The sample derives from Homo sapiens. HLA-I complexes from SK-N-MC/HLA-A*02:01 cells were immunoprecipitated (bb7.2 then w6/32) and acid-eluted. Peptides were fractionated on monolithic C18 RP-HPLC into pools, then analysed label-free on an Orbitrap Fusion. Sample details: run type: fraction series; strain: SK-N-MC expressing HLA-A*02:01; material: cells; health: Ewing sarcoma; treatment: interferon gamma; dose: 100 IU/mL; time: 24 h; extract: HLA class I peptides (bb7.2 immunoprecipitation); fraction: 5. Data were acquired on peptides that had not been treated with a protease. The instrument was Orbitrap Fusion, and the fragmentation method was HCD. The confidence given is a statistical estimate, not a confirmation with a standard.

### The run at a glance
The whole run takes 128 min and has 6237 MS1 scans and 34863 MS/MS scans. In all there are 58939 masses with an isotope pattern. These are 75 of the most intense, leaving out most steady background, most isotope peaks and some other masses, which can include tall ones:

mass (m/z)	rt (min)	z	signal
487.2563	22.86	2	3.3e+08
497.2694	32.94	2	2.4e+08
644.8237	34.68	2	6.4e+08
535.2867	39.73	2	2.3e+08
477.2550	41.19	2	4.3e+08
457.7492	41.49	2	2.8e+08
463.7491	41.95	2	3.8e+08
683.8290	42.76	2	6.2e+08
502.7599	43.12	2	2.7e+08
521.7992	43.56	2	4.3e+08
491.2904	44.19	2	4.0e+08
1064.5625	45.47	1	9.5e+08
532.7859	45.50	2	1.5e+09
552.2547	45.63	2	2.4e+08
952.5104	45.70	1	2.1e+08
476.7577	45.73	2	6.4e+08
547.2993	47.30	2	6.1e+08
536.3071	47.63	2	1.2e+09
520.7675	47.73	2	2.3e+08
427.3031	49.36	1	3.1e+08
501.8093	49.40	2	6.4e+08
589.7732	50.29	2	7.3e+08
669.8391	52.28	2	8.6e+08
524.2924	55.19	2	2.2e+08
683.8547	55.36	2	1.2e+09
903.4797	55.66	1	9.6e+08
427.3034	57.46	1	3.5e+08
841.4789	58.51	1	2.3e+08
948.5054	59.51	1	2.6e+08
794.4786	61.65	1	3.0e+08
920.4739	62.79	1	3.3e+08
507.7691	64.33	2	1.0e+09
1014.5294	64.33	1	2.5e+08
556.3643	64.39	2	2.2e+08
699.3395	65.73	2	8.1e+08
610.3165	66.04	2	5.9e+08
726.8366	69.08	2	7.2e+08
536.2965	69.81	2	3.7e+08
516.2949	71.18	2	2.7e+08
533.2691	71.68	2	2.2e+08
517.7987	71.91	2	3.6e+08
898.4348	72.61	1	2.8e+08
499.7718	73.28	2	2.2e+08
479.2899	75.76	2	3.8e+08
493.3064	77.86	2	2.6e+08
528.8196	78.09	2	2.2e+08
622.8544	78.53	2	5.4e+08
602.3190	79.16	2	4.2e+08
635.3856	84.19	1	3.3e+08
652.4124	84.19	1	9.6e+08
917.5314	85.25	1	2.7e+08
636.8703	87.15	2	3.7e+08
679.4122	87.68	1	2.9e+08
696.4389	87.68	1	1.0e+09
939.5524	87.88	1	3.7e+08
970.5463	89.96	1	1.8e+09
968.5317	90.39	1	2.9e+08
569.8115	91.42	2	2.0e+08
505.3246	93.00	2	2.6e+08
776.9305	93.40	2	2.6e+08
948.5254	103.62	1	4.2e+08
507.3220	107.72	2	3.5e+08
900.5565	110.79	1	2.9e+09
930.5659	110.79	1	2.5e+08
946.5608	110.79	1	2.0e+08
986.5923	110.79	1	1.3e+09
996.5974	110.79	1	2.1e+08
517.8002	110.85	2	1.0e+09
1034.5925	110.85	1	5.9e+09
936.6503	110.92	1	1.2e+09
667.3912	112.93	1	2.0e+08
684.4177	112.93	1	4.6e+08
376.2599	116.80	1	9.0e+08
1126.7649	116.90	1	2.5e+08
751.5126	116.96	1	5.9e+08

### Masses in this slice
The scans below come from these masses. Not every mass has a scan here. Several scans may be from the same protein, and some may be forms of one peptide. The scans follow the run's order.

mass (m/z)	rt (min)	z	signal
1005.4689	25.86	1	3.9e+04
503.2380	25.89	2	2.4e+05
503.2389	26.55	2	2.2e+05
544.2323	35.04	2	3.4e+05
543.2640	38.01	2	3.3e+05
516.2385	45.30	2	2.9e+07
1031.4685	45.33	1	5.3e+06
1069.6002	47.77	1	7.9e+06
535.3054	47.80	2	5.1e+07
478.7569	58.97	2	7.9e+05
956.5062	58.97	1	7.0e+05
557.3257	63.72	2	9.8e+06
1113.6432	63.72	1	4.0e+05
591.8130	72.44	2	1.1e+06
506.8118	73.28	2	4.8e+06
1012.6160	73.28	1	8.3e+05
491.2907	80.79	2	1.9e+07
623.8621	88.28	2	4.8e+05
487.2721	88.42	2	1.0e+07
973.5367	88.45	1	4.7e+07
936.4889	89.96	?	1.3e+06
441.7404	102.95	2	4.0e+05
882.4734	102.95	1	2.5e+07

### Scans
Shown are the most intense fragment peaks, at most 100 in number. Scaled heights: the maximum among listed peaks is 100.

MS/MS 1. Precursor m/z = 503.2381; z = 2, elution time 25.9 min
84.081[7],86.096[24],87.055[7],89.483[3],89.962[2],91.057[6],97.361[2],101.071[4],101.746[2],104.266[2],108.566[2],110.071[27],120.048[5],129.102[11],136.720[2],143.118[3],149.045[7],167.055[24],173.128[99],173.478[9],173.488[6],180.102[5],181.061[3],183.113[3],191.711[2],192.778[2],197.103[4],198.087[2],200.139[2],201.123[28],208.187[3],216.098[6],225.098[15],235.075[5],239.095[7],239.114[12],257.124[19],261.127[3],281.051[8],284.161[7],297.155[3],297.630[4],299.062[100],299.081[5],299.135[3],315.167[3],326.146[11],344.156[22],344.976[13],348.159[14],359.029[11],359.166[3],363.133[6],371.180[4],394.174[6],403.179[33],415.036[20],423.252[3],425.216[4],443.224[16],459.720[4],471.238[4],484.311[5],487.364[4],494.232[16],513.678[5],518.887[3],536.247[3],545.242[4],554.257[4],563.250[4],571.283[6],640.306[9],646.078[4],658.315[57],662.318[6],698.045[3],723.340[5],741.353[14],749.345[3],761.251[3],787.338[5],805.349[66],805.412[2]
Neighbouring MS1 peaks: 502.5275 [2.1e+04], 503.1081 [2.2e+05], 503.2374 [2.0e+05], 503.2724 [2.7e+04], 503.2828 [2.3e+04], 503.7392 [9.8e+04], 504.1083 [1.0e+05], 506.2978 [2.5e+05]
Assignment: SLM(+15.99)SQVSHT
Estimated confidence: 99%
Alternatives: none in contention
Protein: Non-receptor tyrosine-protein kinase TYK2 (TYK2, P29597)
Interpreted peaks: immonium L/I at 86.096; immonium Q at 101.071; immonium H at 110.071; a2 at 173.128; b2-H2O at 183.113; internal SH-CO at 197.103; internal SQ-H2O at 198.087; b2 at 201.123; internal SQ at 216.098; internal SH at 225.098; internal M(+15.99)S at 235.075; y2-H2O at 239.114; y2 at 257.124; internal LM(+15.99) at 261.127; b3-CH4SO at 284.161; internal SQV-H2O at 297.155; internal SQV at 315.167; y3-H2O at 326.146; y3 at 344.156; b3 at 348.159; internal M(+15.99)SQ at 363.133; y7-CH4SO(2+) at 371.180; y7-H2O(2+) at 394.174; y7(2+) at 403.179; y4-H2O at 425.216; y4 at 443.224; y8(2+) at 459.720; precursor-CH4SO(2+) at 471.238; precursor-H2O(2+) at 494.232; b5-H2O at 545.242; y5-NH3 at 554.257; b5 at 563.250; y5 at 571.283; y6-H2O at 640.306; y6 at 658.315; b6 at 662.318; y7-CH4SO at 741.353; b7 at 749.345; y7-H2O at 787.338; y7 at 805.349

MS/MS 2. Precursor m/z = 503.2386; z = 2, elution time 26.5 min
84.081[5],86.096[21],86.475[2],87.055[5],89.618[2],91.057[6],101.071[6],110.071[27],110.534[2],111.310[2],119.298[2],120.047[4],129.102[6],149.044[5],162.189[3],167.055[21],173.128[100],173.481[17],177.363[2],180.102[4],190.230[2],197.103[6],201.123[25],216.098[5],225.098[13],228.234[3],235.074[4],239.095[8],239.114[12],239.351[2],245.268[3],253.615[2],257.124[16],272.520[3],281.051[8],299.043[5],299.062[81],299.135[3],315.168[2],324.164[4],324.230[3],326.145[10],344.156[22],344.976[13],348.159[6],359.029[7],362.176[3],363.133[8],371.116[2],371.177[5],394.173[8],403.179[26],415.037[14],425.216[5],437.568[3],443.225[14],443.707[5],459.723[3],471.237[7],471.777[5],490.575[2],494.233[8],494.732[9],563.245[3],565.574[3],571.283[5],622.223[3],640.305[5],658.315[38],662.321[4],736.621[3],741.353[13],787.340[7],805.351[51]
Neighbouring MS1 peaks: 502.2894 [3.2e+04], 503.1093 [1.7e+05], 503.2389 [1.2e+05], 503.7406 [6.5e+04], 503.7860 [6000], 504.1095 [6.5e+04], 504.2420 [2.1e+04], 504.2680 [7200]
The same precursor as scan 1. The peaks in common include scan 1's y2, y3, y4, y5, y6, y7, y7(2+) and y8(2+).
Assignment: SLM(+15.99)SQVSHT
Estimated confidence: 99%
Alternatives: none in contention
Protein: Non-receptor tyrosine-protein kinase TYK2 (TYK2, P29597)
Interpreted peaks: immonium L/I at 86.096; immonium Q at 101.071; immonium H at 110.071; a2 at 173.128; internal SH-CO at 197.103; b2 at 201.123; internal SQ at 216.098; internal SH at 225.098; internal M(+15.99)S at 235.074; y2-H2O at 239.114; y2 at 257.124; internal SQV at 315.168; internal VSH at 324.164; y3-H2O at 326.145; y3 at 344.156; b3 at 348.159; internal M(+15.99)SQ at 363.133; y7-CH4SO(2+) at 371.177; y7-H2O(2+) at 394.173; y7(2+) at 403.179; y4-H2O at 425.216; y4 at 443.225; b8(2+) at 443.707; y8(2+) at 459.723; precursor-CH4SO(2+) at 471.237; precursor-H2O(2+) at 494.233; precursor-H2O(2+) isotope at 494.732; b5 at 563.245; y5 at 571.283; y6-H2O at 640.305; y6 at 658.315; b6 at 662.321; y7-CH4SO at 741.353; y7-H2O at 787.340; y7 at 805.351

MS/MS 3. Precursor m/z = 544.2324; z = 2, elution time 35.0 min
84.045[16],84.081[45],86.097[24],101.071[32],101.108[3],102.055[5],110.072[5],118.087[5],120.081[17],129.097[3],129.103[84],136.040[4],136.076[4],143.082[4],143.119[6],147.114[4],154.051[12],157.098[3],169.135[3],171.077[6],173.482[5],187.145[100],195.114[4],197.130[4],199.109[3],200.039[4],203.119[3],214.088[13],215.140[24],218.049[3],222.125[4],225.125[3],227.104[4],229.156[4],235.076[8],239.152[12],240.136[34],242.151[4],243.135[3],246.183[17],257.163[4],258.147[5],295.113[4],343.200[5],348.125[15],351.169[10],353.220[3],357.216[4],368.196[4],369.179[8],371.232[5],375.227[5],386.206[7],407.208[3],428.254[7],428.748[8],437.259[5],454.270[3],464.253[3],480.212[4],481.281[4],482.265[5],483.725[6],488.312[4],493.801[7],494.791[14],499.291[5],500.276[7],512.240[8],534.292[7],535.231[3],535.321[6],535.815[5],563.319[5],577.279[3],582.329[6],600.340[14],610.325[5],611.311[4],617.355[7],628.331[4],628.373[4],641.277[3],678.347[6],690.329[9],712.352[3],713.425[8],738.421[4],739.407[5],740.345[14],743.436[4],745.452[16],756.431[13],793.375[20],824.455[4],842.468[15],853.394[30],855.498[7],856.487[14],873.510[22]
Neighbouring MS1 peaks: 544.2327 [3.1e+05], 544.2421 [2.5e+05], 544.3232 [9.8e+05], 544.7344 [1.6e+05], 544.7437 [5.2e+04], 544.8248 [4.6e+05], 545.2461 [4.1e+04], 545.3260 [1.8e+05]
Assignment: SM(+15.99)YSRVPEC
Estimated confidence: 90%
Alternatives: none in contention
Protein: Eukaryotic translation initiation factor 3 subunit L (EIF3L, Q9Y262)
Interpreted peaks: immonium E-H2O at 84.045; immonium E at 102.055; immonium Y at 136.076; b2-CH4SO at 171.077; b2 at 235.076; y3 at 348.125; b8(2+) at 483.725; precursor-H2O(2+) at 535.231; b5-CH4SO at 577.279; b5 at 641.277; y6 at 690.329; a6 at 712.352; b6 at 740.345; y7 at 853.394
Looks chimeric with: TLQKEIEKV (2+, m/z 544.32): y1 at 118.087; b2 at 215.140; y2 at 246.183; b3 at 343.200; y3 at 375.227; y4 at 488.312; b5 at 600.340; y5 at 617.355; b6 at 713.425; y6 at 745.452; b7 at 842.468; y7 at 873.510

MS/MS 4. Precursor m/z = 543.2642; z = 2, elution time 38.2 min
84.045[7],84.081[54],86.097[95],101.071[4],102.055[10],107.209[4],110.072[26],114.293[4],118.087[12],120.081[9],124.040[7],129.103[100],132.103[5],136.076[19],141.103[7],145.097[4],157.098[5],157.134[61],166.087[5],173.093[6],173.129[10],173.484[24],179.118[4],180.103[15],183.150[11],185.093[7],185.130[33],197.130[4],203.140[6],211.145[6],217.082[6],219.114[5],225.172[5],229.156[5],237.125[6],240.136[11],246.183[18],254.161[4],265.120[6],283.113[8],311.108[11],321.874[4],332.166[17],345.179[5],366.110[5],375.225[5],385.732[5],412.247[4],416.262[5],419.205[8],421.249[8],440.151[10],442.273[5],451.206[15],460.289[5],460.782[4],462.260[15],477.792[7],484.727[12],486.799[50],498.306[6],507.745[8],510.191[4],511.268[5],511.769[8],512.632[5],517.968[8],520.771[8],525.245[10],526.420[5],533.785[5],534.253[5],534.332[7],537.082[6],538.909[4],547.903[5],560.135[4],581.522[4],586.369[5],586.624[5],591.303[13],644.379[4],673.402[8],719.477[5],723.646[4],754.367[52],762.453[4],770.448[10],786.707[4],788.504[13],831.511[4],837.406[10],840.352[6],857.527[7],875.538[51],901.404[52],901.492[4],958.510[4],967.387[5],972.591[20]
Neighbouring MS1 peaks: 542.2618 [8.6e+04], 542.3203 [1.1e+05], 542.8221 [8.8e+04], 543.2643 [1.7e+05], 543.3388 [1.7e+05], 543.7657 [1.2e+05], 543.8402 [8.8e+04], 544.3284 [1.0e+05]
Assignment: ALM(+15.99)YESEKV
Estimated confidence: 99%
Alternatives: none in contention
Protein: Synaptosomal-associated protein 29 (SNAP29, O95721)
Interpreted peaks: immonium E-H2O at 84.045; immonium K-NH3 at 84.081; immonium L/I at 86.097; immonium E at 102.055; y1 at 118.087; immonium Y at 136.076; a2 at 157.134; b2 at 185.130; y2-NH3 at 229.156; y2 at 246.183; b3 at 332.166; internal SEK at 345.179; y3 at 375.225; y7-CH4SO(2+) at 419.205; internal M(+15.99)YE at 440.151; y7(2+) at 451.206; y4 at 462.260; b8(2+) at 484.727; y8(2+) at 507.745; precursor-CH4SO(2+) at 511.268; y5 at 591.303; y6 at 754.367; y7-CH4SO at 837.406; b7 at 840.352; y7 at 901.404

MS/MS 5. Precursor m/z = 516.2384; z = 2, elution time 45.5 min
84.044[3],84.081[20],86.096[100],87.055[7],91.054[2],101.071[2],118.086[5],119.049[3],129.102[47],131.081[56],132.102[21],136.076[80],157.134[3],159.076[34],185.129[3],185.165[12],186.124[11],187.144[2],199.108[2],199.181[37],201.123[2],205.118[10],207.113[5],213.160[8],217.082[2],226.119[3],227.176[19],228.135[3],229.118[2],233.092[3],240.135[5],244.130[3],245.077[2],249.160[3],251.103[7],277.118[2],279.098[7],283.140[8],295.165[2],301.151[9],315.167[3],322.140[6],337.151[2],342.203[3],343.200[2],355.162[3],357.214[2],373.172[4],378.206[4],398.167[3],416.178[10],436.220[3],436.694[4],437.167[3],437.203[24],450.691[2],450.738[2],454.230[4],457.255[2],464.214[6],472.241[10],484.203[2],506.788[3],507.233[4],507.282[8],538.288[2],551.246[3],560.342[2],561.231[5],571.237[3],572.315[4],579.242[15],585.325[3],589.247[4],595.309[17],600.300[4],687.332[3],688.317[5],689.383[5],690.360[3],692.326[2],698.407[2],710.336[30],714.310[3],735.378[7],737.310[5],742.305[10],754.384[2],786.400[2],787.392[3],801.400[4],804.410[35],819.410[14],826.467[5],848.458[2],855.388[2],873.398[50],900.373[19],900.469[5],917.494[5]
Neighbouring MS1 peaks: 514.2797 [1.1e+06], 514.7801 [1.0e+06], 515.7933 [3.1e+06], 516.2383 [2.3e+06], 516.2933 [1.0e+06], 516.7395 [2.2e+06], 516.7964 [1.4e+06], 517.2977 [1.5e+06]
Assignment: SAYDGKDYI
Estimated confidence: 99%
Alternatives: none in contention
Protein: HLA class I histocompatibility antigen, C alpha chain (HLA-C, P10321)
Interpreted peaks: immonium K-NH3 at 84.081; immonium L/I at 86.096; a2 at 131.081; y1 at 132.102; immonium Y at 136.076; b2 at 159.076; internal GK at 186.124; internal KD at 244.130; internal YD-CO at 251.103; internal YD at 279.098; y2 at 295.165; internal DGK at 301.151; b3 at 322.140; internal DGKD at 416.178; b4 at 437.167; y7(2+) at 437.203; b8(2+) at 450.691; internal YDGK at 464.214; precursor-H2O(2+) at 507.233; y4 at 538.288; y5 at 595.309; y6-H2O at 692.326; y6 at 710.336; b7 at 737.310; y7-H2O at 855.388; y7 at 873.398; b8 at 900.373
Looks chimeric with: LLDEKVQSV (2+, m/z 515.79): y1 at 118.086; y2 at 205.118; b2 at 227.176; b3 at 342.203; y5 at 560.342; y6 at 689.383; b6 at 698.407; y7 at 804.410; b7 at 826.467; y8 at 917.494

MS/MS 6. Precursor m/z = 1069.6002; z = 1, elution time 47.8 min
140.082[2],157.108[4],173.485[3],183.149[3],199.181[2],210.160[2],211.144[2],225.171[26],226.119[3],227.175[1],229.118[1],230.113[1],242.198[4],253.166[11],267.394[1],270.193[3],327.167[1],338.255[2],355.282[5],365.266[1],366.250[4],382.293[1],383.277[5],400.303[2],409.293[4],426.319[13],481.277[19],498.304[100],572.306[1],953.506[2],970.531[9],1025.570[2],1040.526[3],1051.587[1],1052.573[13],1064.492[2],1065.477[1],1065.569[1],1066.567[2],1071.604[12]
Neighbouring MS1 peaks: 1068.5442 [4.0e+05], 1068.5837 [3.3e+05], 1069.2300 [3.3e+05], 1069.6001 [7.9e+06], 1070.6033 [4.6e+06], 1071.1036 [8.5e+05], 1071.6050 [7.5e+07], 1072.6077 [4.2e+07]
Assignment: RLIDPQTQV
Estimated confidence: 90%
Alternatives: none in contention
Protein: DCC-interacting protein 13-beta (APPL2, Q8NEU8)
Interpreted peaks: internal LI-CO at 199.181; internal PQ at 226.119; internal LI at 227.175; internal ID at 229.118; internal QT at 230.113; a2 at 242.198; b2 at 270.193; internal PQT at 327.167; a3 at 355.282; b3 at 383.277; b4-NH3 at 481.277; b4 at 498.304; y5 at 572.306; precursor-H2O at 1051.587; precursor-NH3 at 1052.573

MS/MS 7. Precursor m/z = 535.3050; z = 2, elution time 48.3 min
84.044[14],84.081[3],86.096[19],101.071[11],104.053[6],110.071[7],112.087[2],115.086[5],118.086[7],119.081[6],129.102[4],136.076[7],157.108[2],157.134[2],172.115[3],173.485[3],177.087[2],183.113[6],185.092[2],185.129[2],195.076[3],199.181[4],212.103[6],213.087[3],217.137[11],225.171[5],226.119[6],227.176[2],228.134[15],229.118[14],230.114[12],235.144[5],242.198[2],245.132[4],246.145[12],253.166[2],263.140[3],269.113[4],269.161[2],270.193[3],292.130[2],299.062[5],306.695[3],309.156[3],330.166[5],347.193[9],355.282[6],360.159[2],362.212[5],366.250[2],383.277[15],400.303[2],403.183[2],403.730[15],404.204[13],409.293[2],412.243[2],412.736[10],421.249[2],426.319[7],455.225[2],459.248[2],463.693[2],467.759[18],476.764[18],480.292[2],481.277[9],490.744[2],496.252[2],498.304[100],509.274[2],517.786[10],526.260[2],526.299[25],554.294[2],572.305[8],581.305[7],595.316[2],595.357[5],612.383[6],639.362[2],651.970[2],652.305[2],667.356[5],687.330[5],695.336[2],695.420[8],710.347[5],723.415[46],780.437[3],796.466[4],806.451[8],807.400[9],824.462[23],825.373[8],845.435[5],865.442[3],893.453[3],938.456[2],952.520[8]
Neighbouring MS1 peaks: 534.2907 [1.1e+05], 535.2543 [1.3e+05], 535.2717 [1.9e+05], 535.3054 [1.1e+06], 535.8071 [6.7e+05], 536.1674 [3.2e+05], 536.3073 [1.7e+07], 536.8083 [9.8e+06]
The same neutral mass as scan 6, in a different charge state. Recurring here: that scan's b2, b3, b4 and y5.
Assignment: RLIDPQTQV
Estimated confidence: 99%
Alternatives: none in contention
Protein: DCC-interacting protein 13-beta (APPL2, Q8NEU8)
Interpreted peaks: immonium Q-NH3 at 84.044; immonium L/I at 86.096; immonium Q at 101.071; immonium R-NH3 at 112.087; y1 at 118.086; internal DP-CO at 185.092; internal LI-CO at 199.181; internal QT-H2O at 212.103; internal DP at 213.087; internal PQ at 226.119; internal LI at 227.176; y2-H2O at 228.134; y2-NH3 at 229.118; internal QT at 230.114; a2 at 242.198; y2 at 246.145; b2-NH3 at 253.166; b2 at 270.193; y3-NH3 at 330.166; y3 at 347.193; a3 at 355.282; b6(2+) at 362.212; b3-NH3 at 366.250; b3 at 383.277; b7-H2O(2+) at 403.730; b7(2+) at 412.736; internal PQTQ at 455.225; b8-H2O(2+) at 467.759; b8(2+) at 476.764; b4-H2O at 480.292; b4-NH3 at 481.277; b4 at 498.304; precursor-H2O(2+) at 526.299; y5-H2O at 554.294; y5 at 572.305; b5 at 595.357; y6 at 687.330; a6 at 695.420; b6 at 723.415; a7 at 796.466; b7-H2O at 806.451; b7 at 824.462; b8 at 952.520

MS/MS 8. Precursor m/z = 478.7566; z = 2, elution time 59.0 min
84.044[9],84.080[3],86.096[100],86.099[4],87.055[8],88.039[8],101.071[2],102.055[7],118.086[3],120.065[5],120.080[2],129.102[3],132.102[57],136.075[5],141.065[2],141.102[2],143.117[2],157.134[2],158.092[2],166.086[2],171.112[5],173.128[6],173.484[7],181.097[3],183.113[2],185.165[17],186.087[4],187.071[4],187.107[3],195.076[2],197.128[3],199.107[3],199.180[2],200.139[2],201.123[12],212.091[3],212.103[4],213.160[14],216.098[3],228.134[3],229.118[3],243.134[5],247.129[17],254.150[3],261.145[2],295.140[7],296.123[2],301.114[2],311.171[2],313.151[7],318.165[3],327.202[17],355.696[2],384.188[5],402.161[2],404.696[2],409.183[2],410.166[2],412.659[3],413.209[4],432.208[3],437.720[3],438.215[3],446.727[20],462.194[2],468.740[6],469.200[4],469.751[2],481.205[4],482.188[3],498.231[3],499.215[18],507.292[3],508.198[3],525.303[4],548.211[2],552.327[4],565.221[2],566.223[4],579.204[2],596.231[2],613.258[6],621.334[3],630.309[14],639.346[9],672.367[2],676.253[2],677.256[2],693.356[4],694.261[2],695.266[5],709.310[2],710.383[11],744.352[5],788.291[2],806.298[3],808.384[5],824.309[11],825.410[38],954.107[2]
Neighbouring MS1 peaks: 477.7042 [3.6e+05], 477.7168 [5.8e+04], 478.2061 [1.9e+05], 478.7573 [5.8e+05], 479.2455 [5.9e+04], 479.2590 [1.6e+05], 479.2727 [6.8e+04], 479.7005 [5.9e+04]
Assignment: VLNPTNADI
Estimated confidence: 99%
Alternatives: none in contention
Protein: Inositol 1,4,5-trisphosphate-gated calcium channel ITPR1 (ITPR1, Q14643)
Interpreted peaks: immonium L/I at 86.096; immonium N at 87.055; immonium D at 88.039; y1 at 132.102; internal NA-CO at 158.092; internal PT-CO at 171.112; internal PT-H2O at 181.097; a2 at 185.165; internal NA at 186.087; internal AD at 187.071; internal PT at 199.107; internal LN-CO at 200.139; internal NP at 212.103; b2 at 213.160; internal TN at 216.098; internal LN at 228.134; y2-H2O at 229.118; y2 at 247.129; internal NPT-H2O at 295.140; internal NAD at 301.114; internal NPT at 313.151; y3 at 318.165; b3 at 327.202; internal PTNA at 384.188; internal TNAD at 402.161; y4 at 432.208; precursor-H2O(2+) at 469.751; internal PTNAD at 499.215; b5-H2O at 507.292; b5 at 525.303; b6-H2O at 621.334; y6 at 630.309; b6 at 639.346; b7-NH3 at 693.356; b7 at 710.383; y7 at 744.352; b8-NH3 at 808.384; b8 at 825.410

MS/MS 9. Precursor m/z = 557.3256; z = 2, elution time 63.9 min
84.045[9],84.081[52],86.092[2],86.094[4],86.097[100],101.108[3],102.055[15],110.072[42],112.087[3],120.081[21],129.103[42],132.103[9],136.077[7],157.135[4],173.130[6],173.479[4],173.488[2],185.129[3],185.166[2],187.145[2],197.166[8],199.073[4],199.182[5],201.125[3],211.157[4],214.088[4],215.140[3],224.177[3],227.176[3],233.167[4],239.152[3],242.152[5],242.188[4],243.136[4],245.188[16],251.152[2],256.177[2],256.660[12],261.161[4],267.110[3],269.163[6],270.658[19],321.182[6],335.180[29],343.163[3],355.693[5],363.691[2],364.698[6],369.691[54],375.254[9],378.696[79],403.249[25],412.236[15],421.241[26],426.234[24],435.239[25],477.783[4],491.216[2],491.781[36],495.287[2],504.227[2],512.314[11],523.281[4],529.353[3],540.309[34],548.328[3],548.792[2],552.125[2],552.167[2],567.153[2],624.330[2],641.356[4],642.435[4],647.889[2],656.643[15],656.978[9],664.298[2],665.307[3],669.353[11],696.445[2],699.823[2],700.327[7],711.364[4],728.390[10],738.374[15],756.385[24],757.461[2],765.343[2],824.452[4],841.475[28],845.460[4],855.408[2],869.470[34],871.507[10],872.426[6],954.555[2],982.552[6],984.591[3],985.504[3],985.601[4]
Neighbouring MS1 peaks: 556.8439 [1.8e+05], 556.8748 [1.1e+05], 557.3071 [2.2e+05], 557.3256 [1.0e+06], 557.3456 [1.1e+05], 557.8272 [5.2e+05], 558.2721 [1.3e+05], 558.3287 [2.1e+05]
Assignment: RVFHESILL
Estimated confidence: 99%
Alternatives: none in contention
Protein: Inositol 1,4,5-trisphosphate-gated calcium channel ITPR1 (ITPR1, Q14643)
Interpreted peaks: immonium E-H2O at 84.045; immonium L/I at 86.097; immonium E at 102.055; immonium H at 110.072; immonium R-NH3 at 112.087; immonium F at 120.081; y1 at 132.103; internal SI-CO at 173.130; internal SI at 201.125; y2-H2O at 227.176; b2-NH3 at 239.152; y2 at 245.188; b2 at 256.177; internal HE at 267.110; b4(2+) at 270.658; b5(2+) at 335.180; b6-H2O(2+) at 369.691; a3 at 375.254; b6(2+) at 378.696; b3 at 403.249; b7-H2O(2+) at 426.234; b7(2+) at 435.239; b8(2+) at 491.781; a4 at 512.314; b4-NH3 at 523.281; b4 at 540.309; precursor-H2O(2+) at 548.328; a5 at 641.356; b5 at 669.353; a6 at 728.390; b6-H2O at 738.374; b6 at 756.385; a7 at 841.475; b7 at 869.470; a8 at 954.555; b8 at 982.552

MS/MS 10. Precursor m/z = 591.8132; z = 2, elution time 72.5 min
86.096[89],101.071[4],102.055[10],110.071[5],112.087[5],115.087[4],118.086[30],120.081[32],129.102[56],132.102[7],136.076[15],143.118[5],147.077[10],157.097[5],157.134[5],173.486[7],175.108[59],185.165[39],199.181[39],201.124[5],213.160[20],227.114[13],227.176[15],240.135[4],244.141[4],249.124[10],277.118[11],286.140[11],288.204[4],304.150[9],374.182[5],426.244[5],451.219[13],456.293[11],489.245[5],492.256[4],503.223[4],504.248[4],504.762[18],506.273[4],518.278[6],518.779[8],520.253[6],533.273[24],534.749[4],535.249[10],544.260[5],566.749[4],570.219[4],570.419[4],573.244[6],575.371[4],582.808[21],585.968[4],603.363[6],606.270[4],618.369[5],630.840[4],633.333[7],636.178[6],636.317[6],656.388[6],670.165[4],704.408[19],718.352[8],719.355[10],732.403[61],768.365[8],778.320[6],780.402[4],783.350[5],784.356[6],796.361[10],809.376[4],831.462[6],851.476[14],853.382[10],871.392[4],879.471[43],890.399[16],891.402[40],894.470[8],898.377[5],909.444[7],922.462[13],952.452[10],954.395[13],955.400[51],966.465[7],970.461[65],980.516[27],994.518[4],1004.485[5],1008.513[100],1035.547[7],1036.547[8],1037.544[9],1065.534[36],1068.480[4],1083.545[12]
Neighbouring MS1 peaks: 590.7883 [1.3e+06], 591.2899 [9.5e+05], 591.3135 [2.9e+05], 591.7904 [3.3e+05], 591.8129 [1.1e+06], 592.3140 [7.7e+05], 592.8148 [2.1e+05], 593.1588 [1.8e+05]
Assignment: VLSRFEFEGV
Estimated confidence: 99%
Alternatives: none in contention
Protein: Inositol 1,4,5-trisphosphate-gated calcium channel ITPR1 (ITPR1, Q14643)
Interpreted peaks: immonium L/I at 86.096; immonium E at 102.055; immonium R-NH3 at 112.087; y1 at 118.086; immonium F at 120.081; y2-H2O at 157.097; y2 at 175.108; a2 at 185.165; internal LS at 201.124; b2 at 213.160; internal SR at 244.141; internal FE-CO at 249.124; internal FE at 277.118; y3-H2O at 286.140; y3 at 304.150; y4 at 451.219; b4 at 456.293; b8(2+) at 504.762; internal SRFE at 520.253; b9(2+) at 533.273; a5 at 575.371; precursor-H2O(2+) at 582.808; b5 at 603.363; a6 at 704.408; b6 at 732.403; a7 at 851.476; b7 at 879.471; y8-H2O at 952.452; y8 at 970.461; a8 at 980.516; b8 at 1008.513; a9 at 1037.544; b9 at 1065.534; y9 at 1083.545

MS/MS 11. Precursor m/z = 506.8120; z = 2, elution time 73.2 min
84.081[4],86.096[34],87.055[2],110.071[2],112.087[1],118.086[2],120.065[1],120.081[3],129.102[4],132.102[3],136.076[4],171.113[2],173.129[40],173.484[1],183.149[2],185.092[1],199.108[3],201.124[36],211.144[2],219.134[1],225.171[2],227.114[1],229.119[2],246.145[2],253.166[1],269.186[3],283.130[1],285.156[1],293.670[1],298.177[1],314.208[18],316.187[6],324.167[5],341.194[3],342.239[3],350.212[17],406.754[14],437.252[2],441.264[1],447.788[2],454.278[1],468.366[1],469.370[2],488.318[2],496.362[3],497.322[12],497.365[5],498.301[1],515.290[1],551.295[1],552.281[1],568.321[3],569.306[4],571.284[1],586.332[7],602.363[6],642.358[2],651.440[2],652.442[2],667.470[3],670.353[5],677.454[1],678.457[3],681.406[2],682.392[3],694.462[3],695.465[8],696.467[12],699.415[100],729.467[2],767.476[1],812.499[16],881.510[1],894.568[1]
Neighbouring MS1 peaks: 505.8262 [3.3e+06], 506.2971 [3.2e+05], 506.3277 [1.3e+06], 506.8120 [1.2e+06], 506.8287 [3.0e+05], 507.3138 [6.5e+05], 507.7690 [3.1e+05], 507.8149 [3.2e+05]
Assignment: SLLPSRINL
Estimated confidence: 99%
Alternatives: none in contention
Protein: PWWP domain-containing DNA repair factor 3B (PWWP3B, Q5H9M0)
Interpreted peaks: immonium L/I at 86.096; immonium N at 87.055; immonium R-NH3 at 112.087; y1 at 132.102; a2 at 173.129; internal LP-CO at 183.149; internal PS at 185.092; b2 at 201.124; internal LP at 211.144; y2-NH3 at 229.119; y2 at 246.145; internal LPS at 298.177; b3 at 314.208; internal PSR at 341.194; y6(2+) at 350.212; y7(2+) at 406.754; b8(2+) at 441.264; internal LPSR at 454.278; y4-H2O at 497.322; internal PSRIN at 568.321; y5 at 602.363; y6-H2O at 681.406; y6-NH3 at 682.392; y6 at 699.415; b7 at 767.476; y7 at 812.499

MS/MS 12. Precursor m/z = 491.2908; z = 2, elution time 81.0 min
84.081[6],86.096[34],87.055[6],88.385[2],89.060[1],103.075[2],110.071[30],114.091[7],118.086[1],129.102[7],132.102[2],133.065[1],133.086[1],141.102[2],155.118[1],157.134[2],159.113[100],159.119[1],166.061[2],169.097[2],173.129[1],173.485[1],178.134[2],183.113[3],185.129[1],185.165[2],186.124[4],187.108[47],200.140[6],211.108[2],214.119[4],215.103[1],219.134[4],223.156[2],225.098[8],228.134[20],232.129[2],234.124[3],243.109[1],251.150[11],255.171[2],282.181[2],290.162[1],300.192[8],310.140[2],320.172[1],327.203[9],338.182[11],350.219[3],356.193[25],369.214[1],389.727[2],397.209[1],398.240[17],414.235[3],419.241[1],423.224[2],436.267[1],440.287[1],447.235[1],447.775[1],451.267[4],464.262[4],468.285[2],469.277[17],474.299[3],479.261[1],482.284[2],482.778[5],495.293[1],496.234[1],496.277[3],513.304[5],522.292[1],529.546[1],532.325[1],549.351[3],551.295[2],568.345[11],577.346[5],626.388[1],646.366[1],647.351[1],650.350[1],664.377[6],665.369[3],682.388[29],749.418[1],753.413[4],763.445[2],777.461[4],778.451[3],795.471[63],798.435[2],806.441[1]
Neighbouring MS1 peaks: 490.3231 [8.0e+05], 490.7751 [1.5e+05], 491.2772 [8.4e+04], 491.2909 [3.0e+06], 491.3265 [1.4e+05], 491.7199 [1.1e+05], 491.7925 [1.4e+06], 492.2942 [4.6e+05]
Assignment: SVLNVLHSL
Estimated confidence: 99%
Alternatives: none in contention
Protein: Eukaryotic translation initiation factor 3 subunit L (EIF3L, Q9Y262)
Interpreted peaks: immonium L/I at 86.096; immonium N at 87.055; immonium H at 110.071; y1-H2O at 114.091; y1 at 132.102; a2 at 159.113; b2-H2O at 169.097; internal NV-CO at 186.124; b2 at 187.108; internal LN-CO at 200.140; internal NV at 214.119; y2 at 219.134; internal LH-CO at 223.156; internal HS at 225.098; internal LN at 228.134; internal LH at 251.150; b3-H2O at 282.181; b3 at 300.192; internal VLN at 327.203; y3-H2O at 338.182; internal VLH at 350.219; y3 at 356.193; y7-NH3(2+) at 389.727; b4-NH3 at 397.209; y7(2+) at 398.240; b4 at 414.235; internal LNVL at 440.287; y8(2+) at 447.775; y4-H2O at 451.267; internal NVLH at 464.262; y4 at 469.277; precursor-H2O(2+) at 482.284; precursor-NH3(2+) at 482.778; b5-H2O at 495.293; b5-NH3 at 496.277; b5 at 513.304; y5 at 568.345; b6 at 626.388; y6-H2O at 664.377; y6 at 682.388; b7 at 763.445; y7-H2O at 777.461; y7-NH3 at 778.451; y7 at 795.471

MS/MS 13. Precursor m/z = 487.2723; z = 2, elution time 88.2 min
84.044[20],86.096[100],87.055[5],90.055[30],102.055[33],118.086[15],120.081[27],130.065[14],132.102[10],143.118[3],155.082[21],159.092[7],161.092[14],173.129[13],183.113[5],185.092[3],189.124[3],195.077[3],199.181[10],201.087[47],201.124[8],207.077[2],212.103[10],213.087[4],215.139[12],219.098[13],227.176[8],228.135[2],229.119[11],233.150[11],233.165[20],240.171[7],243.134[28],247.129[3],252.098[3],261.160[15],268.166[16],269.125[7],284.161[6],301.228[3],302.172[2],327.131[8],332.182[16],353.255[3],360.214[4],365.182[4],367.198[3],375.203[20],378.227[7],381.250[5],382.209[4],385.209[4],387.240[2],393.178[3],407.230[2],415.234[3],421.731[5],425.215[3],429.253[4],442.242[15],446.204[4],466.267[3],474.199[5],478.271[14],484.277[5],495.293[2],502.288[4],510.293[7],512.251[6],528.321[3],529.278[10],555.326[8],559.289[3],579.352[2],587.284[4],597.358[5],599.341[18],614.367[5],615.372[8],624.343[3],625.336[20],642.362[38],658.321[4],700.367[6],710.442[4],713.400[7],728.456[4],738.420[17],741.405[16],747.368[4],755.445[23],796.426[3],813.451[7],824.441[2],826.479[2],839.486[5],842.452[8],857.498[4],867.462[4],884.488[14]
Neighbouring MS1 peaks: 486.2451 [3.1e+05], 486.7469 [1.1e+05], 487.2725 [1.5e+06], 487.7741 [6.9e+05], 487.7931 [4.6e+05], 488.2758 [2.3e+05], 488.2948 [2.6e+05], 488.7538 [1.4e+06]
Assignment: FLNPGILEA
Estimated confidence: 99%
Alternatives: none in contention
Protein: Inositol 1,4,5-trisphosphate-gated calcium channel ITPR1 (ITPR1, Q14643)
Interpreted peaks: immonium E-H2O at 84.044; immonium L/I at 86.096; immonium N at 87.055; y1 at 90.055; immonium E at 102.055; immonium F at 120.081; internal PG at 155.082; internal IL-CO at 199.181; y2-H2O at 201.087; internal NP at 212.103; internal LE-CO at 215.139; y2 at 219.098; internal IL at 227.176; internal LN at 228.135; a2 at 233.165; internal LE at 243.134; b2 at 261.160; internal PGI at 268.166; internal NPG at 269.125; y3 at 332.182; b3 at 375.203; internal PGIL at 381.250; internal LNPG at 382.209; precursor-H2O(2+) at 478.271; y5-H2O at 484.277; y5 at 502.288; internal PGILE at 510.293; b5-NH3 at 512.251; b5 at 529.278; y6 at 599.341; a6 at 614.367; b6-NH3 at 625.336; b6 at 642.362; b7-NH3 at 738.420; b7 at 755.445; b8-NH3 at 867.462; b8 at 884.488
Looks chimeric with: TVTTVILEV (2+, m/z 487.79): y1 at 118.086; b2 at 201.124; y2 at 247.129; b3 at 302.172; y3 at 360.214; b6 at 615.372; b7 at 728.456; b8 at 857.498

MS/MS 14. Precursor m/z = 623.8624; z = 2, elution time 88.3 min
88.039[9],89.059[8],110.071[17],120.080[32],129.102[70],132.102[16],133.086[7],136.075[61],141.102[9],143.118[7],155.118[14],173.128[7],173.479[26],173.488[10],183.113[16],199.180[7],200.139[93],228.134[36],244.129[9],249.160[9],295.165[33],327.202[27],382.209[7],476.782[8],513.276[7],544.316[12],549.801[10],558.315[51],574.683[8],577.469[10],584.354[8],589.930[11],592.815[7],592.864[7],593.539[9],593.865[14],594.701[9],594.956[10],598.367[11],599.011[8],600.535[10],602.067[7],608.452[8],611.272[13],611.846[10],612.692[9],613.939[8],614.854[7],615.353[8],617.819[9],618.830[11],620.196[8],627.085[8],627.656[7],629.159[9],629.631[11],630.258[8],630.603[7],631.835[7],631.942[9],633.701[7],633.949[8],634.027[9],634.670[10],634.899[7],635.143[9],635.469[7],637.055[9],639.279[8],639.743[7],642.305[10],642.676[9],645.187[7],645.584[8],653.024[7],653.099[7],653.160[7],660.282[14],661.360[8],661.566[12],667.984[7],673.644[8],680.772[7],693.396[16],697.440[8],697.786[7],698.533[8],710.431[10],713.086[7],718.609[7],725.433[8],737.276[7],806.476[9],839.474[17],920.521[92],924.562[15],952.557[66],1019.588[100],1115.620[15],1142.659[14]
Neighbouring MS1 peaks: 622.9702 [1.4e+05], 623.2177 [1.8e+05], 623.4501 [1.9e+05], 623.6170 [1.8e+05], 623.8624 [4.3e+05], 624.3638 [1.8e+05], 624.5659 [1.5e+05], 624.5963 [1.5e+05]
Assignment: NLVNLRELYL
Estimated confidence: 99%
Alternatives: none in contention
Protein: Protein phosphatase 1 regulatory subunit 7 (PPP1R7, Q15435)
Interpreted peaks: y1 at 132.102; immonium Y at 136.075; a2 at 200.139; b2 at 228.134; y2 at 295.165; b3 at 327.202; b8(2+) at 476.782; internal NLRE at 513.276; b9-NH3(2+) at 549.801; b9(2+) at 558.315; precursor-H2O(2+) at 614.854; precursor-NH3(2+) at 615.353; y5 at 693.396; b6 at 710.431; y6 at 806.476; b7 at 839.474; y7 at 920.521; a8 at 924.562; b8 at 952.557; y8 at 1019.588; b9 at 1115.620

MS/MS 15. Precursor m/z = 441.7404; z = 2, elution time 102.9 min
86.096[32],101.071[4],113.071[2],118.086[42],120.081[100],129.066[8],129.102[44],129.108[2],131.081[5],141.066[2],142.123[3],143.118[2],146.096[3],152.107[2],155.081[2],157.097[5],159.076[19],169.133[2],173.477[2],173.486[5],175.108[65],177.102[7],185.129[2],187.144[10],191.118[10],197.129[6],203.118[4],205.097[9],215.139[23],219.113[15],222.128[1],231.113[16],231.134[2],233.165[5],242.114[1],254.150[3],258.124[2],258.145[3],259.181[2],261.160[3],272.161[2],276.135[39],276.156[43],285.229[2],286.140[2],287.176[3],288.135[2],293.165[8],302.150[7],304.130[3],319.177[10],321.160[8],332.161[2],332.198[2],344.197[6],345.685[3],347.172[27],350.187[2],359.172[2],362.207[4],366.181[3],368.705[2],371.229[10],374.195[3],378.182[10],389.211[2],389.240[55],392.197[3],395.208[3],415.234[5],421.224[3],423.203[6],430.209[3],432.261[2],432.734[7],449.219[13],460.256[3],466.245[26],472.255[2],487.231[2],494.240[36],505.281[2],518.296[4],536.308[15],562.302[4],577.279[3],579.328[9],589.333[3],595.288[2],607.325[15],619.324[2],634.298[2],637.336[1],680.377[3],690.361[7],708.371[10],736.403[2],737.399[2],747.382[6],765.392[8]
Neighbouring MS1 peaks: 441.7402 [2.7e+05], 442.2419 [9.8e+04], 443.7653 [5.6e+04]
Assignment: AGFAFLTGV
Estimated confidence: 99%
Alternatives: none in contention
Protein: Bax inhibitor 1 (TMBIM6, P55061)
Interpreted peaks: immonium L/I at 86.096; a2 at 101.071; y1 at 118.086; immonium F at 120.081; b2 at 129.066; internal TG-CO at 131.081; internal TG-H2O at 141.066; y2-H2O at 157.097; internal TG at 159.076; y2 at 175.108; internal GF-CO at 177.102; internal LT-CO at 187.144; internal FA-CO at 191.118; internal LT-H2O at 197.129; internal GF at 205.097; internal LT at 215.139; internal FA at 219.113; internal FL-CO at 233.165; internal LTG-H2O at 254.150; b3-H2O at 258.124; y3-H2O at 258.145; internal FL at 261.160; internal LTG at 272.161; b3 at 276.135; y3 at 276.156; a4 at 319.177; internal AFL at 332.198; internal FLT-H2O at 344.197; b4 at 347.172; internal FLT at 362.207; internal FAF at 366.181; y4-H2O at 371.229; y4 at 389.240; internal GFAF at 423.203; precursor-H2O(2+) at 432.734; a5 at 466.245; b5 at 494.240; y5-H2O at 518.296; y5 at 536.308; a6 at 579.328; y6-H2O at 589.333; b6 at 607.325; a7 at 680.377; b7-H2O at 690.361; b7 at 708.371; y7-H2O at 736.403; a8 at 737.399; b8-H2O at 747.382; b8 at 765.392

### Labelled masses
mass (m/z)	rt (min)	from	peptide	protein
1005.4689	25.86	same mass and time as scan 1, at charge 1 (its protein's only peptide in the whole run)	SLM(+15.99)SQVSHT	TYK2 (rests on one peptide)
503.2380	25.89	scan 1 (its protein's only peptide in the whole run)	SLM(+15.99)SQVSHT	TYK2 (rests on one peptide)
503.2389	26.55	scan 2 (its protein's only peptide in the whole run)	SLM(+15.99)SQVSHT	TYK2 (rests on one peptide)
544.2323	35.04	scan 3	SM(+15.99)YSRVPEC	EIF3L
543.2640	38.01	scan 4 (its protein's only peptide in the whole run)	ALM(+15.99)YESEKV	SNAP29 (rests on one peptide)
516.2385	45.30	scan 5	SAYDGKDYI	HLA-C
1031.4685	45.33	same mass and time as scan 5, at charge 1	SAYDGKDYI	HLA-C
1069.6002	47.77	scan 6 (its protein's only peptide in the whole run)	RLIDPQTQV	APPL2 (rests on one peptide)
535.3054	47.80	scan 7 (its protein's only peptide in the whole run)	RLIDPQTQV	APPL2 (rests on one peptide)
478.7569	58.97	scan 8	VLNPTNADI	ITPR1
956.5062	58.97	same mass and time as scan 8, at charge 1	VLNPTNADI	ITPR1
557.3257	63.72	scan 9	RVFHESILL	ITPR1
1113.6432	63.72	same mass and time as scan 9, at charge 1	RVFHESILL	ITPR1
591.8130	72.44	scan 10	VLSRFEFEGV	ITPR1
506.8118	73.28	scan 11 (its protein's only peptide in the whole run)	SLLPSRINL	PWWP3B (rests on one peptide)
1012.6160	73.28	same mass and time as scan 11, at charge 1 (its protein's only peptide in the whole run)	SLLPSRINL	PWWP3B (rests on one peptide)
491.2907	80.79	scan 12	SVLNVLHSL	EIF3L
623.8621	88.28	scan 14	NLVNLRELYL	PPP1R7
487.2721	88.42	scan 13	FLNPGILEA	ITPR1
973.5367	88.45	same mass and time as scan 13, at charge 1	FLNPGILEA	ITPR1
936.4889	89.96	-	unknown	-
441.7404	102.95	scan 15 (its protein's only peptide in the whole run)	AGFAFLTGV	TMBIM6 (rests on one peptide)
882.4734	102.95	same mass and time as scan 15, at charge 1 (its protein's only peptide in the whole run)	AGFAFLTGV	TMBIM6 (rests on one peptide)

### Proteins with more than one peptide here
- Scans 3 and 12: 2 peptides of Eukaryotic translation initiation factor 3 subunit L (EIF3L, Q9Y262). These scans cover residues 226-234 and 303-311 of its 564 residues.
- Scans 8, 9, 10 and 13: 4 peptides of Inositol 1,4,5-trisphosphate-gated calcium channel ITPR1 (ITPR1, Q14643). These scans cover residues 656-664, 671-680, 1272-1280 and 1827-1835 of its 2758 residues.